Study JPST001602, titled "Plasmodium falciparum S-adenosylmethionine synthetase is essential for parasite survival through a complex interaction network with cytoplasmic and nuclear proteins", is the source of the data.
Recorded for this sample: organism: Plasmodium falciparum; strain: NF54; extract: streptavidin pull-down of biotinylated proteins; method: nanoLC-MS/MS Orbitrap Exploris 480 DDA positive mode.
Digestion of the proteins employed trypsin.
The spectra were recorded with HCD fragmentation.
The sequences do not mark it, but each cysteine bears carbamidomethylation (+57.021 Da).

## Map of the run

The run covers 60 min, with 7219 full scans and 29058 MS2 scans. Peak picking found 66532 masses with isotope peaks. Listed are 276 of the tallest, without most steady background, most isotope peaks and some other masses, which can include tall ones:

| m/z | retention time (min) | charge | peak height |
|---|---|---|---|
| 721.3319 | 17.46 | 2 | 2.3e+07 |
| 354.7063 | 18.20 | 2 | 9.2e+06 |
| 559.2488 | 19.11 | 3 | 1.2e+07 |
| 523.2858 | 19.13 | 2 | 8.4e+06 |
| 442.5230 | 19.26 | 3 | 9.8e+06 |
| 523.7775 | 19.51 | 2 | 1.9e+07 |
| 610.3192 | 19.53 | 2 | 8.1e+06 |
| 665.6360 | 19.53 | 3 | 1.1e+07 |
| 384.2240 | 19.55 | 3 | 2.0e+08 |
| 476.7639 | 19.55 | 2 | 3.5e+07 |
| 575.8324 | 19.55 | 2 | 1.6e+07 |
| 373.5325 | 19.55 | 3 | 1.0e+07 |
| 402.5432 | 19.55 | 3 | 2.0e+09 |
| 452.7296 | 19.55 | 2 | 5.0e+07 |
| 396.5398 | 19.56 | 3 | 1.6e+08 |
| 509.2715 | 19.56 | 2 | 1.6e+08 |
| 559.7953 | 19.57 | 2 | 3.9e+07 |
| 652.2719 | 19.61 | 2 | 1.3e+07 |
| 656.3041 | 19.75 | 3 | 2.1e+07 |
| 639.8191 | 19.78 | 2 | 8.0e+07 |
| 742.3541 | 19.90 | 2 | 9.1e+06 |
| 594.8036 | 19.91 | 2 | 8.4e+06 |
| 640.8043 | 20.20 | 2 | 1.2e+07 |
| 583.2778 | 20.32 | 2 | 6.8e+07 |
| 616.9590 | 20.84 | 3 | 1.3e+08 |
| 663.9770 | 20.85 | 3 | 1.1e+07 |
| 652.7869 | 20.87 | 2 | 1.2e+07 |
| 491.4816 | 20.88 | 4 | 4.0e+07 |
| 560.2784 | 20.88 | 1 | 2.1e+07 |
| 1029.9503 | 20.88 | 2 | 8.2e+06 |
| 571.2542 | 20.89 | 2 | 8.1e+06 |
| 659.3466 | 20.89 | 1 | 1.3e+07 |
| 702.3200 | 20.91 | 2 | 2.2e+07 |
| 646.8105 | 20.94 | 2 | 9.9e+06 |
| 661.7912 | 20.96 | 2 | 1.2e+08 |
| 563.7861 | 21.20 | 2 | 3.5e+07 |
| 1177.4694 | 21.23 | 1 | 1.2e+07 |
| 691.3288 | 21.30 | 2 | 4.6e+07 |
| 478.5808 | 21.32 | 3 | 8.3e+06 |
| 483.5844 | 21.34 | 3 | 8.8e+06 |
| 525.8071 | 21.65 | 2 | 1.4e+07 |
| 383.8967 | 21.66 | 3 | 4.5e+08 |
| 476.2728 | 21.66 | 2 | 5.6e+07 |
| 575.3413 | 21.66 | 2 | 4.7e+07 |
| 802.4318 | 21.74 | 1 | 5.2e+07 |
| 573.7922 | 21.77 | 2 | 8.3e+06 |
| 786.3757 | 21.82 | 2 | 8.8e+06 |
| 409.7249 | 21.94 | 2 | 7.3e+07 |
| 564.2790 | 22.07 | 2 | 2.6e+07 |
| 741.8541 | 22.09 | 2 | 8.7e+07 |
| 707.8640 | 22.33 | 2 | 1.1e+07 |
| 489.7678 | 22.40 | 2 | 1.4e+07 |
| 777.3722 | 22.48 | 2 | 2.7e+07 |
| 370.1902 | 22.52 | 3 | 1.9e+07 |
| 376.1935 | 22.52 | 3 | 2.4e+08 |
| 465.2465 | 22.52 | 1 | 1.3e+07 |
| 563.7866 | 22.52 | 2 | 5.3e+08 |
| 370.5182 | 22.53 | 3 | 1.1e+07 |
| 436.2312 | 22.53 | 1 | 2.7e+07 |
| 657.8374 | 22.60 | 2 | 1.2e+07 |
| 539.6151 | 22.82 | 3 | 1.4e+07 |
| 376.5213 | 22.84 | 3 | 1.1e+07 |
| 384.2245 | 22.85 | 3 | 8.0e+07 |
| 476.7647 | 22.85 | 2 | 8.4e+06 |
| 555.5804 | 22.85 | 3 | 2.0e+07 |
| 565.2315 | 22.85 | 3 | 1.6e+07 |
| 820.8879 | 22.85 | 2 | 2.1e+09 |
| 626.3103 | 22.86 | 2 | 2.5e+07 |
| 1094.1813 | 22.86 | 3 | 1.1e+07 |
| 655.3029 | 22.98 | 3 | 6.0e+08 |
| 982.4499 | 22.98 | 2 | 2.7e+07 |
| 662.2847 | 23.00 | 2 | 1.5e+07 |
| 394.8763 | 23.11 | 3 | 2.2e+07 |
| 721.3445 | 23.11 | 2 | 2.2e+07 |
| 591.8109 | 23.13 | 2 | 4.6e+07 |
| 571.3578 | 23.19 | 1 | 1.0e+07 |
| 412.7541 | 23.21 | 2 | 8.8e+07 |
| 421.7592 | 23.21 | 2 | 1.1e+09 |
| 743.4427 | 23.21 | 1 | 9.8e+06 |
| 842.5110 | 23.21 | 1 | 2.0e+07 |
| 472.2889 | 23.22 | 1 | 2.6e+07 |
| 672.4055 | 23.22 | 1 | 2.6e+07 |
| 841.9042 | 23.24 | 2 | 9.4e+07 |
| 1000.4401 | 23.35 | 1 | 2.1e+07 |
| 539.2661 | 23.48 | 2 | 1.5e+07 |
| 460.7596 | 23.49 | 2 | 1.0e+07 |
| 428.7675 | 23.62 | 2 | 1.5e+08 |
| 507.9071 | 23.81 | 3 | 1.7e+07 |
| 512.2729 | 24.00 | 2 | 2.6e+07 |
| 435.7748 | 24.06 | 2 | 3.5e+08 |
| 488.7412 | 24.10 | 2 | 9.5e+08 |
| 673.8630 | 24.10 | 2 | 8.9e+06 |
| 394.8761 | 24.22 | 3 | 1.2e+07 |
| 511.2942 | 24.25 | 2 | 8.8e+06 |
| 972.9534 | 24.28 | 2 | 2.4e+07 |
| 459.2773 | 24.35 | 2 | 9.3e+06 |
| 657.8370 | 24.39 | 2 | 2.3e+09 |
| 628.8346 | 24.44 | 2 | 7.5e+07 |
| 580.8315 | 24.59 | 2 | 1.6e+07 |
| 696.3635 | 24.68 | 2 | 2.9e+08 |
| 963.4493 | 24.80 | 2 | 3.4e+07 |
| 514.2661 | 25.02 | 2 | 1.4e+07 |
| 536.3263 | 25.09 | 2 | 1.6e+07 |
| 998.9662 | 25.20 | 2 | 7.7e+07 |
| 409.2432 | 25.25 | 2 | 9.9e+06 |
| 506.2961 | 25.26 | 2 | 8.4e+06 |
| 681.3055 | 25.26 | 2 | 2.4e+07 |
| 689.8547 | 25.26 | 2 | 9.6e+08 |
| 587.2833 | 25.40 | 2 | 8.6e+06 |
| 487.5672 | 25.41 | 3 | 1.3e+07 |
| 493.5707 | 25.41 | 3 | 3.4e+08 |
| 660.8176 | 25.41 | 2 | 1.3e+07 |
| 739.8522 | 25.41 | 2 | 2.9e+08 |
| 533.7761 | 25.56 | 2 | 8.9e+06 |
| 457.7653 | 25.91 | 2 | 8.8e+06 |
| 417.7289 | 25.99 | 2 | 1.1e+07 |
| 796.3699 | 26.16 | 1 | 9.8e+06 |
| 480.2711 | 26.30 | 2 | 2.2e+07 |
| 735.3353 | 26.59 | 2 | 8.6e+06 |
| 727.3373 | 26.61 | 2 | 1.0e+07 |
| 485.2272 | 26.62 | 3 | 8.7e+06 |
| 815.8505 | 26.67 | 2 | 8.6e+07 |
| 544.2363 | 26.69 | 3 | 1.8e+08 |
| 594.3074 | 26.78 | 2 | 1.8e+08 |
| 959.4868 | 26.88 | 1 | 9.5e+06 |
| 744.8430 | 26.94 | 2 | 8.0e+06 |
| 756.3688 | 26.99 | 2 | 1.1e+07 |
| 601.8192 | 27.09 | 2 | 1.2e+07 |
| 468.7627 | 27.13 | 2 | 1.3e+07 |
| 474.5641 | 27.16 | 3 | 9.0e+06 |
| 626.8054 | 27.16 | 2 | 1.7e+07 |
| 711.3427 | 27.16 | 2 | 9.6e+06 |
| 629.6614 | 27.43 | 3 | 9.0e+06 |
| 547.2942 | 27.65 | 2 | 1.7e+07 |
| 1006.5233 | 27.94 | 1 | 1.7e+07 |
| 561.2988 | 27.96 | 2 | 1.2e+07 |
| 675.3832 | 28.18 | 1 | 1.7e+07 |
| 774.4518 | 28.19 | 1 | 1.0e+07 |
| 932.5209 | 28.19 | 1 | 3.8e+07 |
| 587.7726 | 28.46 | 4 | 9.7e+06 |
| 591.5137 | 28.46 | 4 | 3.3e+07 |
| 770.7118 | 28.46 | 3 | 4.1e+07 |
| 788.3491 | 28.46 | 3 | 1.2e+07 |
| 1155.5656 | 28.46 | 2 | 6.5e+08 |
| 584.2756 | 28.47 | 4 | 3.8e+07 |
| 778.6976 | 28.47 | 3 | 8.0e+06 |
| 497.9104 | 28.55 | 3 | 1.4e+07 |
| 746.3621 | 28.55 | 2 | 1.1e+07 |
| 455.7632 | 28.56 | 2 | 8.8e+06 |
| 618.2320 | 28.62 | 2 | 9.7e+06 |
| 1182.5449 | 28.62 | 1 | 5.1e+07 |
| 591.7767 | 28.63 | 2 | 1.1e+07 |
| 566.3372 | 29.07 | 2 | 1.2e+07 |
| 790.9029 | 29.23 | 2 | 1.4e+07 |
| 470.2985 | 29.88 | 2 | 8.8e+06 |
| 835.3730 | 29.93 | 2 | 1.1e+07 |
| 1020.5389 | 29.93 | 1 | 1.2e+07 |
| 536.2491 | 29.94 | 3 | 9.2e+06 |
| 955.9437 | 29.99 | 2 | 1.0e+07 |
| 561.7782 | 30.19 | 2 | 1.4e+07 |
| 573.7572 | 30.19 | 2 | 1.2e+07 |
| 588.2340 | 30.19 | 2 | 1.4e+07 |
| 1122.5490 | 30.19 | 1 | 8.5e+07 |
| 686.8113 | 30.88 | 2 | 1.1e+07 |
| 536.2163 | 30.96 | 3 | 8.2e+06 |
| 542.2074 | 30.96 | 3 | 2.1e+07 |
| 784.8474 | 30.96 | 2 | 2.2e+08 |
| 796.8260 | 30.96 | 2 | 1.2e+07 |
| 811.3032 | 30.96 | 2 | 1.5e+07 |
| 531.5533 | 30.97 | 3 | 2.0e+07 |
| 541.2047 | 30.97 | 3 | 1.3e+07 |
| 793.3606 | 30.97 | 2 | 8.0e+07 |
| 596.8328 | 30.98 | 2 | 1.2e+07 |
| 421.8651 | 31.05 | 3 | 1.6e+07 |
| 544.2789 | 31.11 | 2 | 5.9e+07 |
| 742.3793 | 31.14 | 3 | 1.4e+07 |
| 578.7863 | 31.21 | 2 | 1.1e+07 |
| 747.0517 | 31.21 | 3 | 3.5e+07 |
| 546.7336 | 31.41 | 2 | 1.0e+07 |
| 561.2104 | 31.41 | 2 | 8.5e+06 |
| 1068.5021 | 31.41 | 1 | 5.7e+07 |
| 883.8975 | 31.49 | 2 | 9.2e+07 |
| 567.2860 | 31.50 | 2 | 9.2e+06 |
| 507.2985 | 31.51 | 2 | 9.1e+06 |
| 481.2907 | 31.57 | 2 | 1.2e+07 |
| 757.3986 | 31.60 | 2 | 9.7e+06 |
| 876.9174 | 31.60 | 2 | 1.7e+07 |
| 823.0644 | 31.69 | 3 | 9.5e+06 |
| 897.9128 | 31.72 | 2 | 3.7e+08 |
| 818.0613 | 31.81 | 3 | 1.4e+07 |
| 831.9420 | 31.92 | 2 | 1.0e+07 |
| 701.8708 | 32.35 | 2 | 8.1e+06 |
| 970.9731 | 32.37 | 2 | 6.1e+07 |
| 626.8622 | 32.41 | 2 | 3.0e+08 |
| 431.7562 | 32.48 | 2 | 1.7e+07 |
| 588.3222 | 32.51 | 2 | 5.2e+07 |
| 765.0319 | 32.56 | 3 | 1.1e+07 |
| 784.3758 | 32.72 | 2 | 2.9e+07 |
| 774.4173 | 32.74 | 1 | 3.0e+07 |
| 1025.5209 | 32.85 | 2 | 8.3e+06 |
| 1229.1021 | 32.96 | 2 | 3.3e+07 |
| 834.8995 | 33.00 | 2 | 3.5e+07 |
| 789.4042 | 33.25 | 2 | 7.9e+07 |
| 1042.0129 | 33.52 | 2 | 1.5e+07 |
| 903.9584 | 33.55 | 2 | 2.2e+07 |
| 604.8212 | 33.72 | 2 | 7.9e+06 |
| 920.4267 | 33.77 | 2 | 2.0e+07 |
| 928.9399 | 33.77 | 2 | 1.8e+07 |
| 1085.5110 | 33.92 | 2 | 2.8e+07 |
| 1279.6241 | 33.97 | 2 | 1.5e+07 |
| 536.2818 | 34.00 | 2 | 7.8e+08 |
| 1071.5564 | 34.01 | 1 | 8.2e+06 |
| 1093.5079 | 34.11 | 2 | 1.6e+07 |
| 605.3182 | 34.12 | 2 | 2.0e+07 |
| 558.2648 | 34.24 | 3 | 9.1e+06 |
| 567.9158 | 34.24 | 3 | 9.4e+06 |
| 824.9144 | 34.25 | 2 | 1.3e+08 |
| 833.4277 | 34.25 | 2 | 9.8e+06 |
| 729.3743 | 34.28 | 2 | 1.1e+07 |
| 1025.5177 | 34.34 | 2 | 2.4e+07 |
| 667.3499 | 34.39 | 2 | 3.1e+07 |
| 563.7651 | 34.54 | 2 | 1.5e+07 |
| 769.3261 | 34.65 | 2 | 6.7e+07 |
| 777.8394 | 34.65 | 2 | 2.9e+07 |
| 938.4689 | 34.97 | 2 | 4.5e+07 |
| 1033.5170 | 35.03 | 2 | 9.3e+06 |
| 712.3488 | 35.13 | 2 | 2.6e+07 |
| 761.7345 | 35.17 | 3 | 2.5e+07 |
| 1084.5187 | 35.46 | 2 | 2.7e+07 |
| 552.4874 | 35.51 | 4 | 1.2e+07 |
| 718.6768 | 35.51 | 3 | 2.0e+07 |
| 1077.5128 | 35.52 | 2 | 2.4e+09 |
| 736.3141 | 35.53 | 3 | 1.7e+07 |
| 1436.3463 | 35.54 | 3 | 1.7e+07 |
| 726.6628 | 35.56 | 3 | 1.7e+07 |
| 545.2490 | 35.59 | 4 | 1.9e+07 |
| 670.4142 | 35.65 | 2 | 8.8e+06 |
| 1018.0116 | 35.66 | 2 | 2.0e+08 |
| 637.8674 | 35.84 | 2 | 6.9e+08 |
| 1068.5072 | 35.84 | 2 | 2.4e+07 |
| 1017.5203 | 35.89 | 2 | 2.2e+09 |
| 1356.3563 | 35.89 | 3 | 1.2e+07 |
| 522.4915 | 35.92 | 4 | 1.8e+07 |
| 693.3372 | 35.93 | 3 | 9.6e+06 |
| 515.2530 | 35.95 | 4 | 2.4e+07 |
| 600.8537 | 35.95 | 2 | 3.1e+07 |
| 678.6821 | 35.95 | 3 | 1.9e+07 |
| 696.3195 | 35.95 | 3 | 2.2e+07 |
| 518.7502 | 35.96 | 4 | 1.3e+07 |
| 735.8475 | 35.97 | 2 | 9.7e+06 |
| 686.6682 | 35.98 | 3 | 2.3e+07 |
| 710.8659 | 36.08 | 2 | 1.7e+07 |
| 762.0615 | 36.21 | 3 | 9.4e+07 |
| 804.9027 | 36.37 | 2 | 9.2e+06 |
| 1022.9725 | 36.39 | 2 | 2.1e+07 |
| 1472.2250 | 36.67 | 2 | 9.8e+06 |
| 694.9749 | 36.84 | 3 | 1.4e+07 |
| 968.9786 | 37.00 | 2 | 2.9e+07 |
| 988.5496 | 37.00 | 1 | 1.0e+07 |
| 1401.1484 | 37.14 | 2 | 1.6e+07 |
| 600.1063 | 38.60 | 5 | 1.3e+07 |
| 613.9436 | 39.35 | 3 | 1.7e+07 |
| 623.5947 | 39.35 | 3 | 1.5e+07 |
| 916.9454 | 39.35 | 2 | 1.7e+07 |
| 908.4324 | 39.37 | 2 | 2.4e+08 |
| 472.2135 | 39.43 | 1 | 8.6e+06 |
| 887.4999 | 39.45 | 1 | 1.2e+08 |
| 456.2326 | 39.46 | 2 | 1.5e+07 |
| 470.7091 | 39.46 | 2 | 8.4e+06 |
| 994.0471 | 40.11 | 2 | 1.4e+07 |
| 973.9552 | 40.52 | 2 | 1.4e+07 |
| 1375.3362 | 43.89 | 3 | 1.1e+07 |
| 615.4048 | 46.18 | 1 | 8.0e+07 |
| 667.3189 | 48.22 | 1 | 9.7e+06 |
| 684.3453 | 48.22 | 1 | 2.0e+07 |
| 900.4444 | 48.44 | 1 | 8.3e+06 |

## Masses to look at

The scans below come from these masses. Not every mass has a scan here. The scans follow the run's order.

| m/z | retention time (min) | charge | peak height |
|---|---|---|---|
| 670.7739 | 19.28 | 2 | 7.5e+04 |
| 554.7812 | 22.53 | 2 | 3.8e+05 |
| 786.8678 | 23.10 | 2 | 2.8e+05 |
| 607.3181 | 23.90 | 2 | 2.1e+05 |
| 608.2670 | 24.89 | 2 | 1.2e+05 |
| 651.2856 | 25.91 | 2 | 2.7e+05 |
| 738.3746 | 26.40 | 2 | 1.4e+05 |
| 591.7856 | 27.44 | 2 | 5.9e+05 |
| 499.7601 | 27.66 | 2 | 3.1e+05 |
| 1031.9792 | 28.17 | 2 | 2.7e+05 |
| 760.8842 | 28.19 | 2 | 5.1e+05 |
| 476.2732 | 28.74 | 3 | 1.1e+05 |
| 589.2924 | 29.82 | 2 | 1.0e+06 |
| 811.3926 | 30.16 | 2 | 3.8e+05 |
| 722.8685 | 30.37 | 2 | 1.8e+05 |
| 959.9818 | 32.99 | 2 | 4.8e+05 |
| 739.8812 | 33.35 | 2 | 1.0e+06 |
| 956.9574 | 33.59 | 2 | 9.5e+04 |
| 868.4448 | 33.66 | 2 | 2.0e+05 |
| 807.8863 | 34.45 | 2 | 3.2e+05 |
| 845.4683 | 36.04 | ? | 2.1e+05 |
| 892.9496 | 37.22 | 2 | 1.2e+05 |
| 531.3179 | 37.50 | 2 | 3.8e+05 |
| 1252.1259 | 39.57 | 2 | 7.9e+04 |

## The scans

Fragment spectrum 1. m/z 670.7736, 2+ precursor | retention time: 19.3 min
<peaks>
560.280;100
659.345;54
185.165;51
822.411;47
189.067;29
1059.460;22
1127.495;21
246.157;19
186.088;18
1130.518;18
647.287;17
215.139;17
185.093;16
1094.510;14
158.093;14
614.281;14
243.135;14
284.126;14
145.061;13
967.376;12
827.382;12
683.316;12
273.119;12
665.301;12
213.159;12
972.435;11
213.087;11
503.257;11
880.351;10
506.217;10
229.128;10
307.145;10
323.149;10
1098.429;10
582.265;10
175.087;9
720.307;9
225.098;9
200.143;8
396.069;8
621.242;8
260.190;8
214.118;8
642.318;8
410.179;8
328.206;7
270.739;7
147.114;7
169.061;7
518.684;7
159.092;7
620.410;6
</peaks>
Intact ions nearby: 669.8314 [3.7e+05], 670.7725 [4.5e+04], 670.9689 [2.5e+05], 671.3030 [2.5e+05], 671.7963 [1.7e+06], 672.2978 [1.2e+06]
Assignments: 506.217: y4 | 880.351: y7 | 967.376: y8 | 1098.429: y9 | 243.135: b2 | 621.242: b5 | 720.307: b6 | 158.093: y1-NH3 | 215.139: a2
Best match: IEMSCVDNCGR
Confidence: 0.90
Also possible: -

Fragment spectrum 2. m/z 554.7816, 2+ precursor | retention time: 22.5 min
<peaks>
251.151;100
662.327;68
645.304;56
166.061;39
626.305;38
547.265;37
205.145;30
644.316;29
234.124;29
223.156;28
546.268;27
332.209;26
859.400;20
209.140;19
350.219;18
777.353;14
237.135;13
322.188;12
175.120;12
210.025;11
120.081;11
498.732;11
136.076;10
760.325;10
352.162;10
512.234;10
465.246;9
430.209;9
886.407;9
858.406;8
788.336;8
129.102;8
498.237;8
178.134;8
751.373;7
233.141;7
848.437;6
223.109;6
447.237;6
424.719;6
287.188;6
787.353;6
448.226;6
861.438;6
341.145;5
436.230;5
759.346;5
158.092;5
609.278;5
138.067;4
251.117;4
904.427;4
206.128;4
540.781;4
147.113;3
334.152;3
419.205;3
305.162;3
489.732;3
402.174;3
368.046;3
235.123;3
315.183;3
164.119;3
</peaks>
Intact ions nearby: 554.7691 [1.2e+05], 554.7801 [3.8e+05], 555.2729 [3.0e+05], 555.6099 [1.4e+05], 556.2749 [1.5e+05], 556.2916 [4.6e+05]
Assignments: -
Best match: none found

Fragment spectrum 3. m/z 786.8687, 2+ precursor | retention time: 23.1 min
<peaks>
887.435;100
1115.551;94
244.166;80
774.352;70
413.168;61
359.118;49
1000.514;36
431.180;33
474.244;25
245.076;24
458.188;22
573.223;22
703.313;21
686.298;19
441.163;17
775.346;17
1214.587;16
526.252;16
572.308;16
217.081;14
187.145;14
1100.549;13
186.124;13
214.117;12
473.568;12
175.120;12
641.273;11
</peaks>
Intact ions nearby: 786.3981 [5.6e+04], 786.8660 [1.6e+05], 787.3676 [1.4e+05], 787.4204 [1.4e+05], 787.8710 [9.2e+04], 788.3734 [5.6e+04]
Assignments: 175.120: y1 | 474.244: y4 | 703.313: y6 | 774.352: y7 | 887.435: y8 | 1000.514: y9 | 1115.551: y10 | 245.076: b2 | 359.118: b3 | 458.188: b4 | 573.223: b5 | 686.298: b6 | 441.163: b4-NH3 | 217.081: a2 | 186.124: internal NV-CO | 214.117: internal NV
Best match: N[+0.9840]ENVDIIANDQGNR
Confidence: 0.95
Also possible: -

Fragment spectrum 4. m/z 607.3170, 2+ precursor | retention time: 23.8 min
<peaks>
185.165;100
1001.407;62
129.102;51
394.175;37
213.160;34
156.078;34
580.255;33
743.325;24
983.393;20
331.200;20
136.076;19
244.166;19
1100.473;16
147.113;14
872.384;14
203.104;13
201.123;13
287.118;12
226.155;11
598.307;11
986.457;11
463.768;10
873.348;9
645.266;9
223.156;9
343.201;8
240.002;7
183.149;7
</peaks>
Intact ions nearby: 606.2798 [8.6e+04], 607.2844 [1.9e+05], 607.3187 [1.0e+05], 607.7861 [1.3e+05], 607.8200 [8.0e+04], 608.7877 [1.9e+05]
Assignments: 156.078: y1 | 287.118: y2 | 645.266: y5 | 986.457: y8 | 343.201: b3 | 598.307: precursor-H2O(2+)
Best match: KVDILTQEMH
Confidence: 0.90
Also possible: -

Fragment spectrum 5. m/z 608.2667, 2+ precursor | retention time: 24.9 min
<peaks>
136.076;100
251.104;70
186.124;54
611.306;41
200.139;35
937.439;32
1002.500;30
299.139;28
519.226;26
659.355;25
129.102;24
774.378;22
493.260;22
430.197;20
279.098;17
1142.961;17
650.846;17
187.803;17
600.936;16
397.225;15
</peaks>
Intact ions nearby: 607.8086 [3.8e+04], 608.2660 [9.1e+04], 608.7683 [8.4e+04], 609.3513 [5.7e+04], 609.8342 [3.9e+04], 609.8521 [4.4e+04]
Assignments: 611.306: y5 | 774.378: y6 | 937.439: y7 | 279.098: b2 | 129.102: y1-H2O | 251.104: a2 | 136.076: imm Y
Best match: DYYYTESFK
Confidence: 0.90
Also possible: -

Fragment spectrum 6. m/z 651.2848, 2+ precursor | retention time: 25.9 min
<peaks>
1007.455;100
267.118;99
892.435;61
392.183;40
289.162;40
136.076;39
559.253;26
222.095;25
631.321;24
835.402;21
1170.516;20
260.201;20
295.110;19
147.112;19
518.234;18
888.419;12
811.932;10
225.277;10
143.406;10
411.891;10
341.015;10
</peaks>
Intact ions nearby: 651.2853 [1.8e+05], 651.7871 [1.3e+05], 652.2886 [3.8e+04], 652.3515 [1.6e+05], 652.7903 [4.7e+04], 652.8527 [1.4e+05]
Assignments: 289.162: y2 | 518.234: y4 | 631.321: y5 | 835.402: y7 | 892.435: y8 | 1007.455: y9 | 1170.516: y10 | 295.110: b2 | 267.118: a2 | 136.076: imm Y
Best match: MYDGGFLNDNR
Confidence: 0.99
Also possible: -

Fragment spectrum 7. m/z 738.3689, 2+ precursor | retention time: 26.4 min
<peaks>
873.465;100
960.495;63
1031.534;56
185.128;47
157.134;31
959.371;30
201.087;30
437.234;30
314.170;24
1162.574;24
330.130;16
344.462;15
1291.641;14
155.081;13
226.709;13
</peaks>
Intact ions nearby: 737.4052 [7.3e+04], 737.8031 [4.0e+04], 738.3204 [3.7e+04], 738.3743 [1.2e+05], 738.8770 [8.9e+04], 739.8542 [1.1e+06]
Assignments: 873.465: y7 | 437.234: y7(2+) | 960.495: y8 | 1031.534: y9 | 1162.574: y10 | 185.128: b2 | 314.170: b3 | 157.134: a2 | 201.087: internal AE
Best match: LAEMASPQCTVLR
Confidence: 0.90
Also possible: -

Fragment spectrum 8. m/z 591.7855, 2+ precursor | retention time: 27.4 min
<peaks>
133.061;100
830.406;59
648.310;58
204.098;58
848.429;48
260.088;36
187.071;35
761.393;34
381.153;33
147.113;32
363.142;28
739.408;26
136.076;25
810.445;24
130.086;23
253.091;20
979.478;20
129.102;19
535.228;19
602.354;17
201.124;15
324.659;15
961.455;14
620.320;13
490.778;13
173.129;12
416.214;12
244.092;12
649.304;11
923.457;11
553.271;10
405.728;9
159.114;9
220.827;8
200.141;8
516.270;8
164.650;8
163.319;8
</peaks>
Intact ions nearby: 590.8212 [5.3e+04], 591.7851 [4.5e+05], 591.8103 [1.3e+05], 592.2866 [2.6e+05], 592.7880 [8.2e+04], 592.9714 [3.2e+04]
Assignments: 133.061: y1 | 204.098: y2 | 253.091: b2 | 381.153: b3 | 535.228: b5 | 648.310: b6 | 324.659: b6(2+) | 761.393: b7 | 848.429: b8 | 979.478: b9 | 187.071: y2-NH3 | 363.142: b3-H2O | 961.455: b9-H2O | 620.320: a6 | 173.129: internal LS-CO | 201.124: internal LS | 244.092: internal DQ
Best match: HDQPGLLSMAN
Confidence: 0.99
Also possible: -

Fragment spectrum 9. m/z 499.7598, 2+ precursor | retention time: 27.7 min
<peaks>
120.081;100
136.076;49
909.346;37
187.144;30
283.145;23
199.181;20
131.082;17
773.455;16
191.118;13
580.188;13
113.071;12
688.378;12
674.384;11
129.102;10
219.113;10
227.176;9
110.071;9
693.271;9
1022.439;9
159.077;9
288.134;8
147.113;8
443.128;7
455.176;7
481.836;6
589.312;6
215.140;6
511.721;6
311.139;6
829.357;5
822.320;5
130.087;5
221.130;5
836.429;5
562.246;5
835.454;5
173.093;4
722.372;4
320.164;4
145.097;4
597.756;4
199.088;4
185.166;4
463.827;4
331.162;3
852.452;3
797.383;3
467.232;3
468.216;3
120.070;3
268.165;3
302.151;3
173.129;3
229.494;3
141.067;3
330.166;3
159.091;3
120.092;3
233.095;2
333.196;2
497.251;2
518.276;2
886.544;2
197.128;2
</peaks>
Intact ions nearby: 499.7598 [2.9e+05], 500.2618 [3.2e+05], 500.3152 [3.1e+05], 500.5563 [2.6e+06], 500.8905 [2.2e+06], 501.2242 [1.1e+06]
Assignments: 147.113: y1 | 333.196: y2 | 518.276: y4 | 589.312: y5 | 688.378: y6 | 835.454: y7 | 311.139: b2 | 129.102: y1-H2O | 130.087: y1-NH3 | 283.145: a2 | 120.081: imm F | 136.076: imm Y | 159.091: imm W
Best match: YFVAANWK
Confidence: 0.99
Also possible: -

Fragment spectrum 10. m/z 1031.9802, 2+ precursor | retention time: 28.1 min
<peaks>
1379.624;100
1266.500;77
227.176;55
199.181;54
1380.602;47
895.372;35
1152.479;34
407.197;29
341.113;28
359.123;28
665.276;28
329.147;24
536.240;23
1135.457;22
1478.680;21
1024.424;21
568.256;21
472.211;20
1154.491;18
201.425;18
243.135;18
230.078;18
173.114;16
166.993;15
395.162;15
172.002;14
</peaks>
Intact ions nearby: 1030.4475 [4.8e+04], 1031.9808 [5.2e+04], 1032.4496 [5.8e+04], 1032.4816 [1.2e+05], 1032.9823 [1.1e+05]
Assignments: 407.197: y3 | 536.240: y4 | 665.276: y5 | 895.372: y7 | 1024.424: y8 | 1152.479: y9 | 1266.500: y10 | 1379.624: y11 | 1478.680: y12 | 227.176: b2 | 1135.457: y9-NH3 | 568.256: b5-NH3 | 199.181: a2 | 230.078: internal ND | 243.135: internal LE | 329.147: internal NDV | 341.113: internal END-H2O | 359.123: internal END
Best match: ILENDVLNQETEEEMEK
Confidence: 0.99
Also possible: -

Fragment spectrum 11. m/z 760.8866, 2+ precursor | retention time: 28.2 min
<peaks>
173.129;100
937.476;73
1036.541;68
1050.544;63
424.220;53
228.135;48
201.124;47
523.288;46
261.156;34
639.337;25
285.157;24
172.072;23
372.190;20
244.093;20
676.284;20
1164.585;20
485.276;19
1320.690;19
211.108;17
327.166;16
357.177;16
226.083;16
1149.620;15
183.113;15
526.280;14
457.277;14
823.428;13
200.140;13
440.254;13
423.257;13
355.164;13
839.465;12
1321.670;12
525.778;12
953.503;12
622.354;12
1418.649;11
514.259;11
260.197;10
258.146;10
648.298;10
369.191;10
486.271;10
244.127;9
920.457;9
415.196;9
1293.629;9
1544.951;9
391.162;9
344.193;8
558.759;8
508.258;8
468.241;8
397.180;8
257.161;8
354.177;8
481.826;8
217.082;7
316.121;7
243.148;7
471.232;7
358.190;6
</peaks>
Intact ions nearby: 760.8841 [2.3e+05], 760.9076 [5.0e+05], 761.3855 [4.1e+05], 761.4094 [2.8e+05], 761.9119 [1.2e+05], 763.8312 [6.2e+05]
Assignments: 260.197: y2 | 423.257: y3 | 639.337: y5 | 839.465: y7 | 953.503: y8 | 1050.544: y9 | 525.778: y9(2+) | 1164.585: y10 | 1293.629: y11 | 228.135: b2 | 357.177: b3 | 468.241: y8-H2O(2+) | 211.108: b2-NH3 | 200.140: a2 | 526.280: y9(2+) M+1
Best match: LNENPNSISEYIK
Confidence: 0.99
Also possible: -
Apparently also in the isolation window: SLGNLVNNSVVYNK (2+), giving 201.124: b2 | 258.146: b3 | 261.156: y2 | 372.190: b4 | 424.220: y3 | 485.276: b5 | 523.288: y4 | 622.354: y5 | 823.428: y7 | 937.476: y8 | 1036.541: y9 | 1149.620: y10 | 1320.690: y12

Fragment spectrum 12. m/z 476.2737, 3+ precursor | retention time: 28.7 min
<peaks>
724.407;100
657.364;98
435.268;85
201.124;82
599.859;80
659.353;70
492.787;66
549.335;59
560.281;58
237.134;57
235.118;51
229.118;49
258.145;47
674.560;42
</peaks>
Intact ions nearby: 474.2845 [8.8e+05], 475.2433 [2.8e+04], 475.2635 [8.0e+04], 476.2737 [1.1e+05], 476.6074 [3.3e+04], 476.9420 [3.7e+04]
Assignments: 435.268: y8(2+) | 492.787: y9(2+) | 549.335: y10(2+) | 599.859: y11(2+) | 657.364: y12(2+) | 229.118: b2 | 201.124: a2
Best match: IDTLDSALLRPGR
Confidence: 0.90
Also possible: -

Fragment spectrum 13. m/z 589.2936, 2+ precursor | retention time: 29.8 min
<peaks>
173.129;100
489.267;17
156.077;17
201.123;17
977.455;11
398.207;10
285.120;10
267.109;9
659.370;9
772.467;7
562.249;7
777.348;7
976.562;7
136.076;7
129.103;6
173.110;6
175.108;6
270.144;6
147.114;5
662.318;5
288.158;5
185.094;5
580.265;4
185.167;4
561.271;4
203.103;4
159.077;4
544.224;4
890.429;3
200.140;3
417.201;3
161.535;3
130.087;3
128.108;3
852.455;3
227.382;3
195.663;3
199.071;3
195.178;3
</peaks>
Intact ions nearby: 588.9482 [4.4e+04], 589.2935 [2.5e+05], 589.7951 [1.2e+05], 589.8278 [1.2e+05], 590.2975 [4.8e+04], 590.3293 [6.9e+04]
Assignments: 156.077: y1 | 285.120: y2 | 398.207: y3 | 561.271: y4 | 662.318: y5 | 777.348: y6 | 890.429: y7 | 977.455: y8 | 201.123: b2 | 288.158: b3 | 267.109: y2-H2O | 270.144: b3-H2O | 173.129: a2 | 417.201: internal SLDT | 136.076: imm Y
Best match: SISLDTYIEH
Confidence: 0.99
Also possible: -

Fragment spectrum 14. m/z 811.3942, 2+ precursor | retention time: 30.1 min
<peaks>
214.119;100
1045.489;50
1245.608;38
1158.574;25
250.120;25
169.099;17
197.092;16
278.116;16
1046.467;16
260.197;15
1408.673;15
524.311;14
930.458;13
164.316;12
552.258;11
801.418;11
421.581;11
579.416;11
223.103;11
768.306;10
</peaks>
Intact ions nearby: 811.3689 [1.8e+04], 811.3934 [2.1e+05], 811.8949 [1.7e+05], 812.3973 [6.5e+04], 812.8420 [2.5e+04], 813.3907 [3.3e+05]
Assignments: 260.197: y2 | 524.311: y4 | 801.418: y6 | 930.458: y7 | 1045.489: y8 | 1158.574: y9 | 1245.608: y10 | 1408.673: y11 | 214.119: b2 | 197.092: b2-NH3 | 250.120: internal NY-CO | 278.116: internal NY
Best match: VNYSLDEYNTYLK
Confidence: 0.99
Also possible: -

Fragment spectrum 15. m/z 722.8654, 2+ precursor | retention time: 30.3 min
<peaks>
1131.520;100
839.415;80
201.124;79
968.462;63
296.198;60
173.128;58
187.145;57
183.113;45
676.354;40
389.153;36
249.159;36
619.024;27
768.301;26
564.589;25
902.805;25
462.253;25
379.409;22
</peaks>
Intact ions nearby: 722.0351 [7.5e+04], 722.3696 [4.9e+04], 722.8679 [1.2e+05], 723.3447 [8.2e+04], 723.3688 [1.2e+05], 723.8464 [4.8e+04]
Assignments: 462.253: y4 | 676.354: y6 | 839.415: y7 | 968.462: y8 | 1131.520: y9 | 201.124: b2 | 183.113: b2-H2O | 296.198: b3-H2O | 173.128: a2
Best match: VTIYEYDVDLSK
Confidence: 0.99
Also possible: -

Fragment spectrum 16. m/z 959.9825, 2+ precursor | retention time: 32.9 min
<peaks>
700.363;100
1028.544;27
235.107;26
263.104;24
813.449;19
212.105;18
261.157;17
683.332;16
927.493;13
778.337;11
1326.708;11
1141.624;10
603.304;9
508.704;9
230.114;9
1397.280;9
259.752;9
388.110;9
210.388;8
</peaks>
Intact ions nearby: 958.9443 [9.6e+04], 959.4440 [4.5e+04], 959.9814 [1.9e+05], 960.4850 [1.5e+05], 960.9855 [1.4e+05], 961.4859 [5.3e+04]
Assignments: 261.157: y2 | 700.363: y6 | 813.449: y7 | 927.493: y8 | 1028.544: y9 | 1141.624: y10 | 1326.708: y12 | 263.104: b2 | 778.337: b7 | 683.332: y6-NH3 | 235.107: a2 | 212.105: internal PN | 230.114: internal TQ
Best match: DFTQTNALTNLPNLDNK
Confidence: 0.99
Also possible: -

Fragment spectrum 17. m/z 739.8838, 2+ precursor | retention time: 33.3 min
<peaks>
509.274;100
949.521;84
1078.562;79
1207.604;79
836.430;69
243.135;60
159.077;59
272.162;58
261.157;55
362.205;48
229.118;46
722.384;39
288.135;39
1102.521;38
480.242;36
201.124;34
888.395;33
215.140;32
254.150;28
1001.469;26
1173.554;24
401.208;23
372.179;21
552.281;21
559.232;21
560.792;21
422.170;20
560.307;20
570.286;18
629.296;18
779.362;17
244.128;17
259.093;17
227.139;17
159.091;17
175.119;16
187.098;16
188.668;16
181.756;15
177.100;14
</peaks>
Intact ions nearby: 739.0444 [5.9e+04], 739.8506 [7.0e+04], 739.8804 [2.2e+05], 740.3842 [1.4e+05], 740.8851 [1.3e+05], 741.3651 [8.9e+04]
Assignments: 261.157: y2 | 362.205: y3 | 509.274: y4 | 722.384: y6 | 836.430: y7 | 949.521: y8 | 1078.562: y9 | 1207.604: y10 | 159.077: b2 | 272.162: b3 | 401.208: b4 | 244.128: y2-NH3 | 254.150: b3-H2O | 215.140: internal LE-CO | 243.135: internal LE | 259.093: internal EE | 372.179: internal LEE
Best match: SALEELNNVFTNK
Confidence: 0.99
Also possible: -

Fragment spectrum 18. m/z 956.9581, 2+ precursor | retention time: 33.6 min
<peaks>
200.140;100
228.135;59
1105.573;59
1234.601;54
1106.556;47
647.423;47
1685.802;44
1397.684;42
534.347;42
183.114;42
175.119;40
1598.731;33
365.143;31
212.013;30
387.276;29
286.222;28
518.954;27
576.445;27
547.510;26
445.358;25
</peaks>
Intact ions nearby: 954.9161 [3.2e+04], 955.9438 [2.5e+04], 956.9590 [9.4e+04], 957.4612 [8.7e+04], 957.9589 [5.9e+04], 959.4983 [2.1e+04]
Assignments: 175.119: y1 | 387.276: y3 | 534.347: y4 | 647.423: y5 | 1105.573: y9 | 1234.601: y10 | 1397.684: y11 | 1598.731: y13 | 1685.802: y14 | 228.135: b2 | 200.140: a2
Best match: NLSSNYEDNNDIFVLR
Confidence: 0.99
Also possible: -

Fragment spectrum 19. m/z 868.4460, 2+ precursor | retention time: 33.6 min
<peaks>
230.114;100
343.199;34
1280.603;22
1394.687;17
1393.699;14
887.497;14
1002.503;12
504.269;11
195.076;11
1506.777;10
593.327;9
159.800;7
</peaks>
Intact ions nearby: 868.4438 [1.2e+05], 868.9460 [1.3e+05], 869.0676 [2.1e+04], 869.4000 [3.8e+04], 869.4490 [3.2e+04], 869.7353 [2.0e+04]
Assignments: 504.269: y4 | 887.497: y8 | 1002.503: y9 | 1280.603: y11 | 1393.699: y12 | 1506.777: y13 | 230.114: b2 | 343.199: b3
Best match: TQIIDYDGNVIEDLK
Confidence: 0.90
Also possible: -

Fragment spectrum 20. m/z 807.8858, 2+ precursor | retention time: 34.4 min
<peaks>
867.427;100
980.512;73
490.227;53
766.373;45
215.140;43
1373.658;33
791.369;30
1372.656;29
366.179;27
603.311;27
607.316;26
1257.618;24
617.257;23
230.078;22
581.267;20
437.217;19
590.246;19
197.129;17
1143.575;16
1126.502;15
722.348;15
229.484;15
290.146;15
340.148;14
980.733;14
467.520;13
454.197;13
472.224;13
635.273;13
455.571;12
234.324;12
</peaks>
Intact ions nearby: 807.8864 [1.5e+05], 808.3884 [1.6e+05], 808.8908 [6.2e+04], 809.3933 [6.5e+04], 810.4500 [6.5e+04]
Assignments: 290.146: y2 | 490.227: y4 | 603.311: y5 | 766.373: y6 | 867.427: y7 | 980.512: y8 | 1143.575: y9 | 1257.618: y10 | 1372.656: y11 | 635.273: b5 | 472.224: y4-H2O | 340.148: b3-H2O | 454.197: b4-H2O | 617.257: b5-H2O | 215.140: a2 | 230.078: internal DN | 1373.658: y11 M+1
Best match: EIDNYLTYIAERD
Confidence: 0.99
Also possible: -

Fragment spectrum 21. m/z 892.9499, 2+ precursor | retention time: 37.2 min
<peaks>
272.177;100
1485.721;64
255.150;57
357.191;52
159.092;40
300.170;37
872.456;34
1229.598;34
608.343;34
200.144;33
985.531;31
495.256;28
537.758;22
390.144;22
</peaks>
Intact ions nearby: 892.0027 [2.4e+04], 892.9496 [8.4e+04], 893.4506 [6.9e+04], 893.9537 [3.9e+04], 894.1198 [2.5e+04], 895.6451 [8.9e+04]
Assignments: 495.256: y4 | 608.343: y5 | 872.456: y7 | 985.531: y8 | 1485.721: y13 | 300.170: b2 | 357.191: b3 | 272.177: a2 | 159.092: imm W
Best match: WLGAENELTYINSFK
Confidence: 0.90
Also possible: -

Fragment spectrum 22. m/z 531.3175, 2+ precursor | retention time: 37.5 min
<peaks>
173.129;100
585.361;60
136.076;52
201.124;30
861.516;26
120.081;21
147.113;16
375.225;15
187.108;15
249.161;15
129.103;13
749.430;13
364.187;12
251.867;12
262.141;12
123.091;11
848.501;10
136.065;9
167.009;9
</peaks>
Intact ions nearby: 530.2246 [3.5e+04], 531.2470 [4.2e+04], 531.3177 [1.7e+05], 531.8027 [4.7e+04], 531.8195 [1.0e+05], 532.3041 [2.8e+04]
Assignments: 147.113: y1 | 262.141: y2 | 375.225: y3 | 585.361: y5 | 861.516: y7 | 201.124: b2 | 364.187: b3 | 129.103: y1-H2O | 173.129: a2 | 136.076: imm Y
Best match: SLYLPILDK
Confidence: 0.99
Also possible: -

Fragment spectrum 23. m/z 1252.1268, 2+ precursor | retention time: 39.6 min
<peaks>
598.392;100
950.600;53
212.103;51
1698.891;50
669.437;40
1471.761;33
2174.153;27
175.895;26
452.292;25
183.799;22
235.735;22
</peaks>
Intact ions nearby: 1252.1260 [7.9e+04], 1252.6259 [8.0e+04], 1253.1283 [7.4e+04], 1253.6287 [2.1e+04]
Assignments: 598.392: y5 | 669.437: y6 | 950.600: y9 | 1471.761: y13 | 1698.891: y15 | 212.103: internal PN
Best match: SYDDPNINLDEYNPLAAPIQIK
Confidence: 0.60
Also possible: -

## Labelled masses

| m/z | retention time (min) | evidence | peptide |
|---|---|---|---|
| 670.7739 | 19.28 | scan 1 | IEMSCVDNCGR |
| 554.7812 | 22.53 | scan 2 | unknown |
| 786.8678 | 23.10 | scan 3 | N[+0.9840]ENVDIIANDQGNR |
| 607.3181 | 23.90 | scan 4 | KVDILTQEMH |
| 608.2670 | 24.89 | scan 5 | DYYYTESFK |
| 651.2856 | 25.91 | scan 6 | MYDGGFLNDNR |
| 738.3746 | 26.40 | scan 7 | LAEMASPQCTVLR |
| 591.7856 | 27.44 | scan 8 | HDQPGLLSMAN |
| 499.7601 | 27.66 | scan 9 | YFVAANWK |
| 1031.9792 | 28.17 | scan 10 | ILENDVLNQETEEEMEK |
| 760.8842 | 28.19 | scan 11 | LNENPNSISEYIK |
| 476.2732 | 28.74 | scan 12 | IDTLDSALLRPGR |
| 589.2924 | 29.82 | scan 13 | SISLDTYIEH |
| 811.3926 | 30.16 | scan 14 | VNYSLDEYNTYLK |
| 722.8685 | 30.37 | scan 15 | VTIYEYDVDLSK |
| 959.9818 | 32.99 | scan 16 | DFTQTNALTNLPNLDNK |
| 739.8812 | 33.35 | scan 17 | SALEELNNVFTNK |
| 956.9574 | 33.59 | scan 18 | NLSSNYEDNNDIFVLR |
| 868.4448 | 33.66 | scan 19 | TQIIDYDGNVIEDLK |
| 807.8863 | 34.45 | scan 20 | EIDNYLTYIAERD |
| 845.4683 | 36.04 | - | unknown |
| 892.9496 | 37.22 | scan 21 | WLGAENELTYINSFK |
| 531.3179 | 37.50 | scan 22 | SLYLPILDK |
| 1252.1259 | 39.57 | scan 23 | SYDDPNINLDEYNPLAAPIQIK (uncertain) |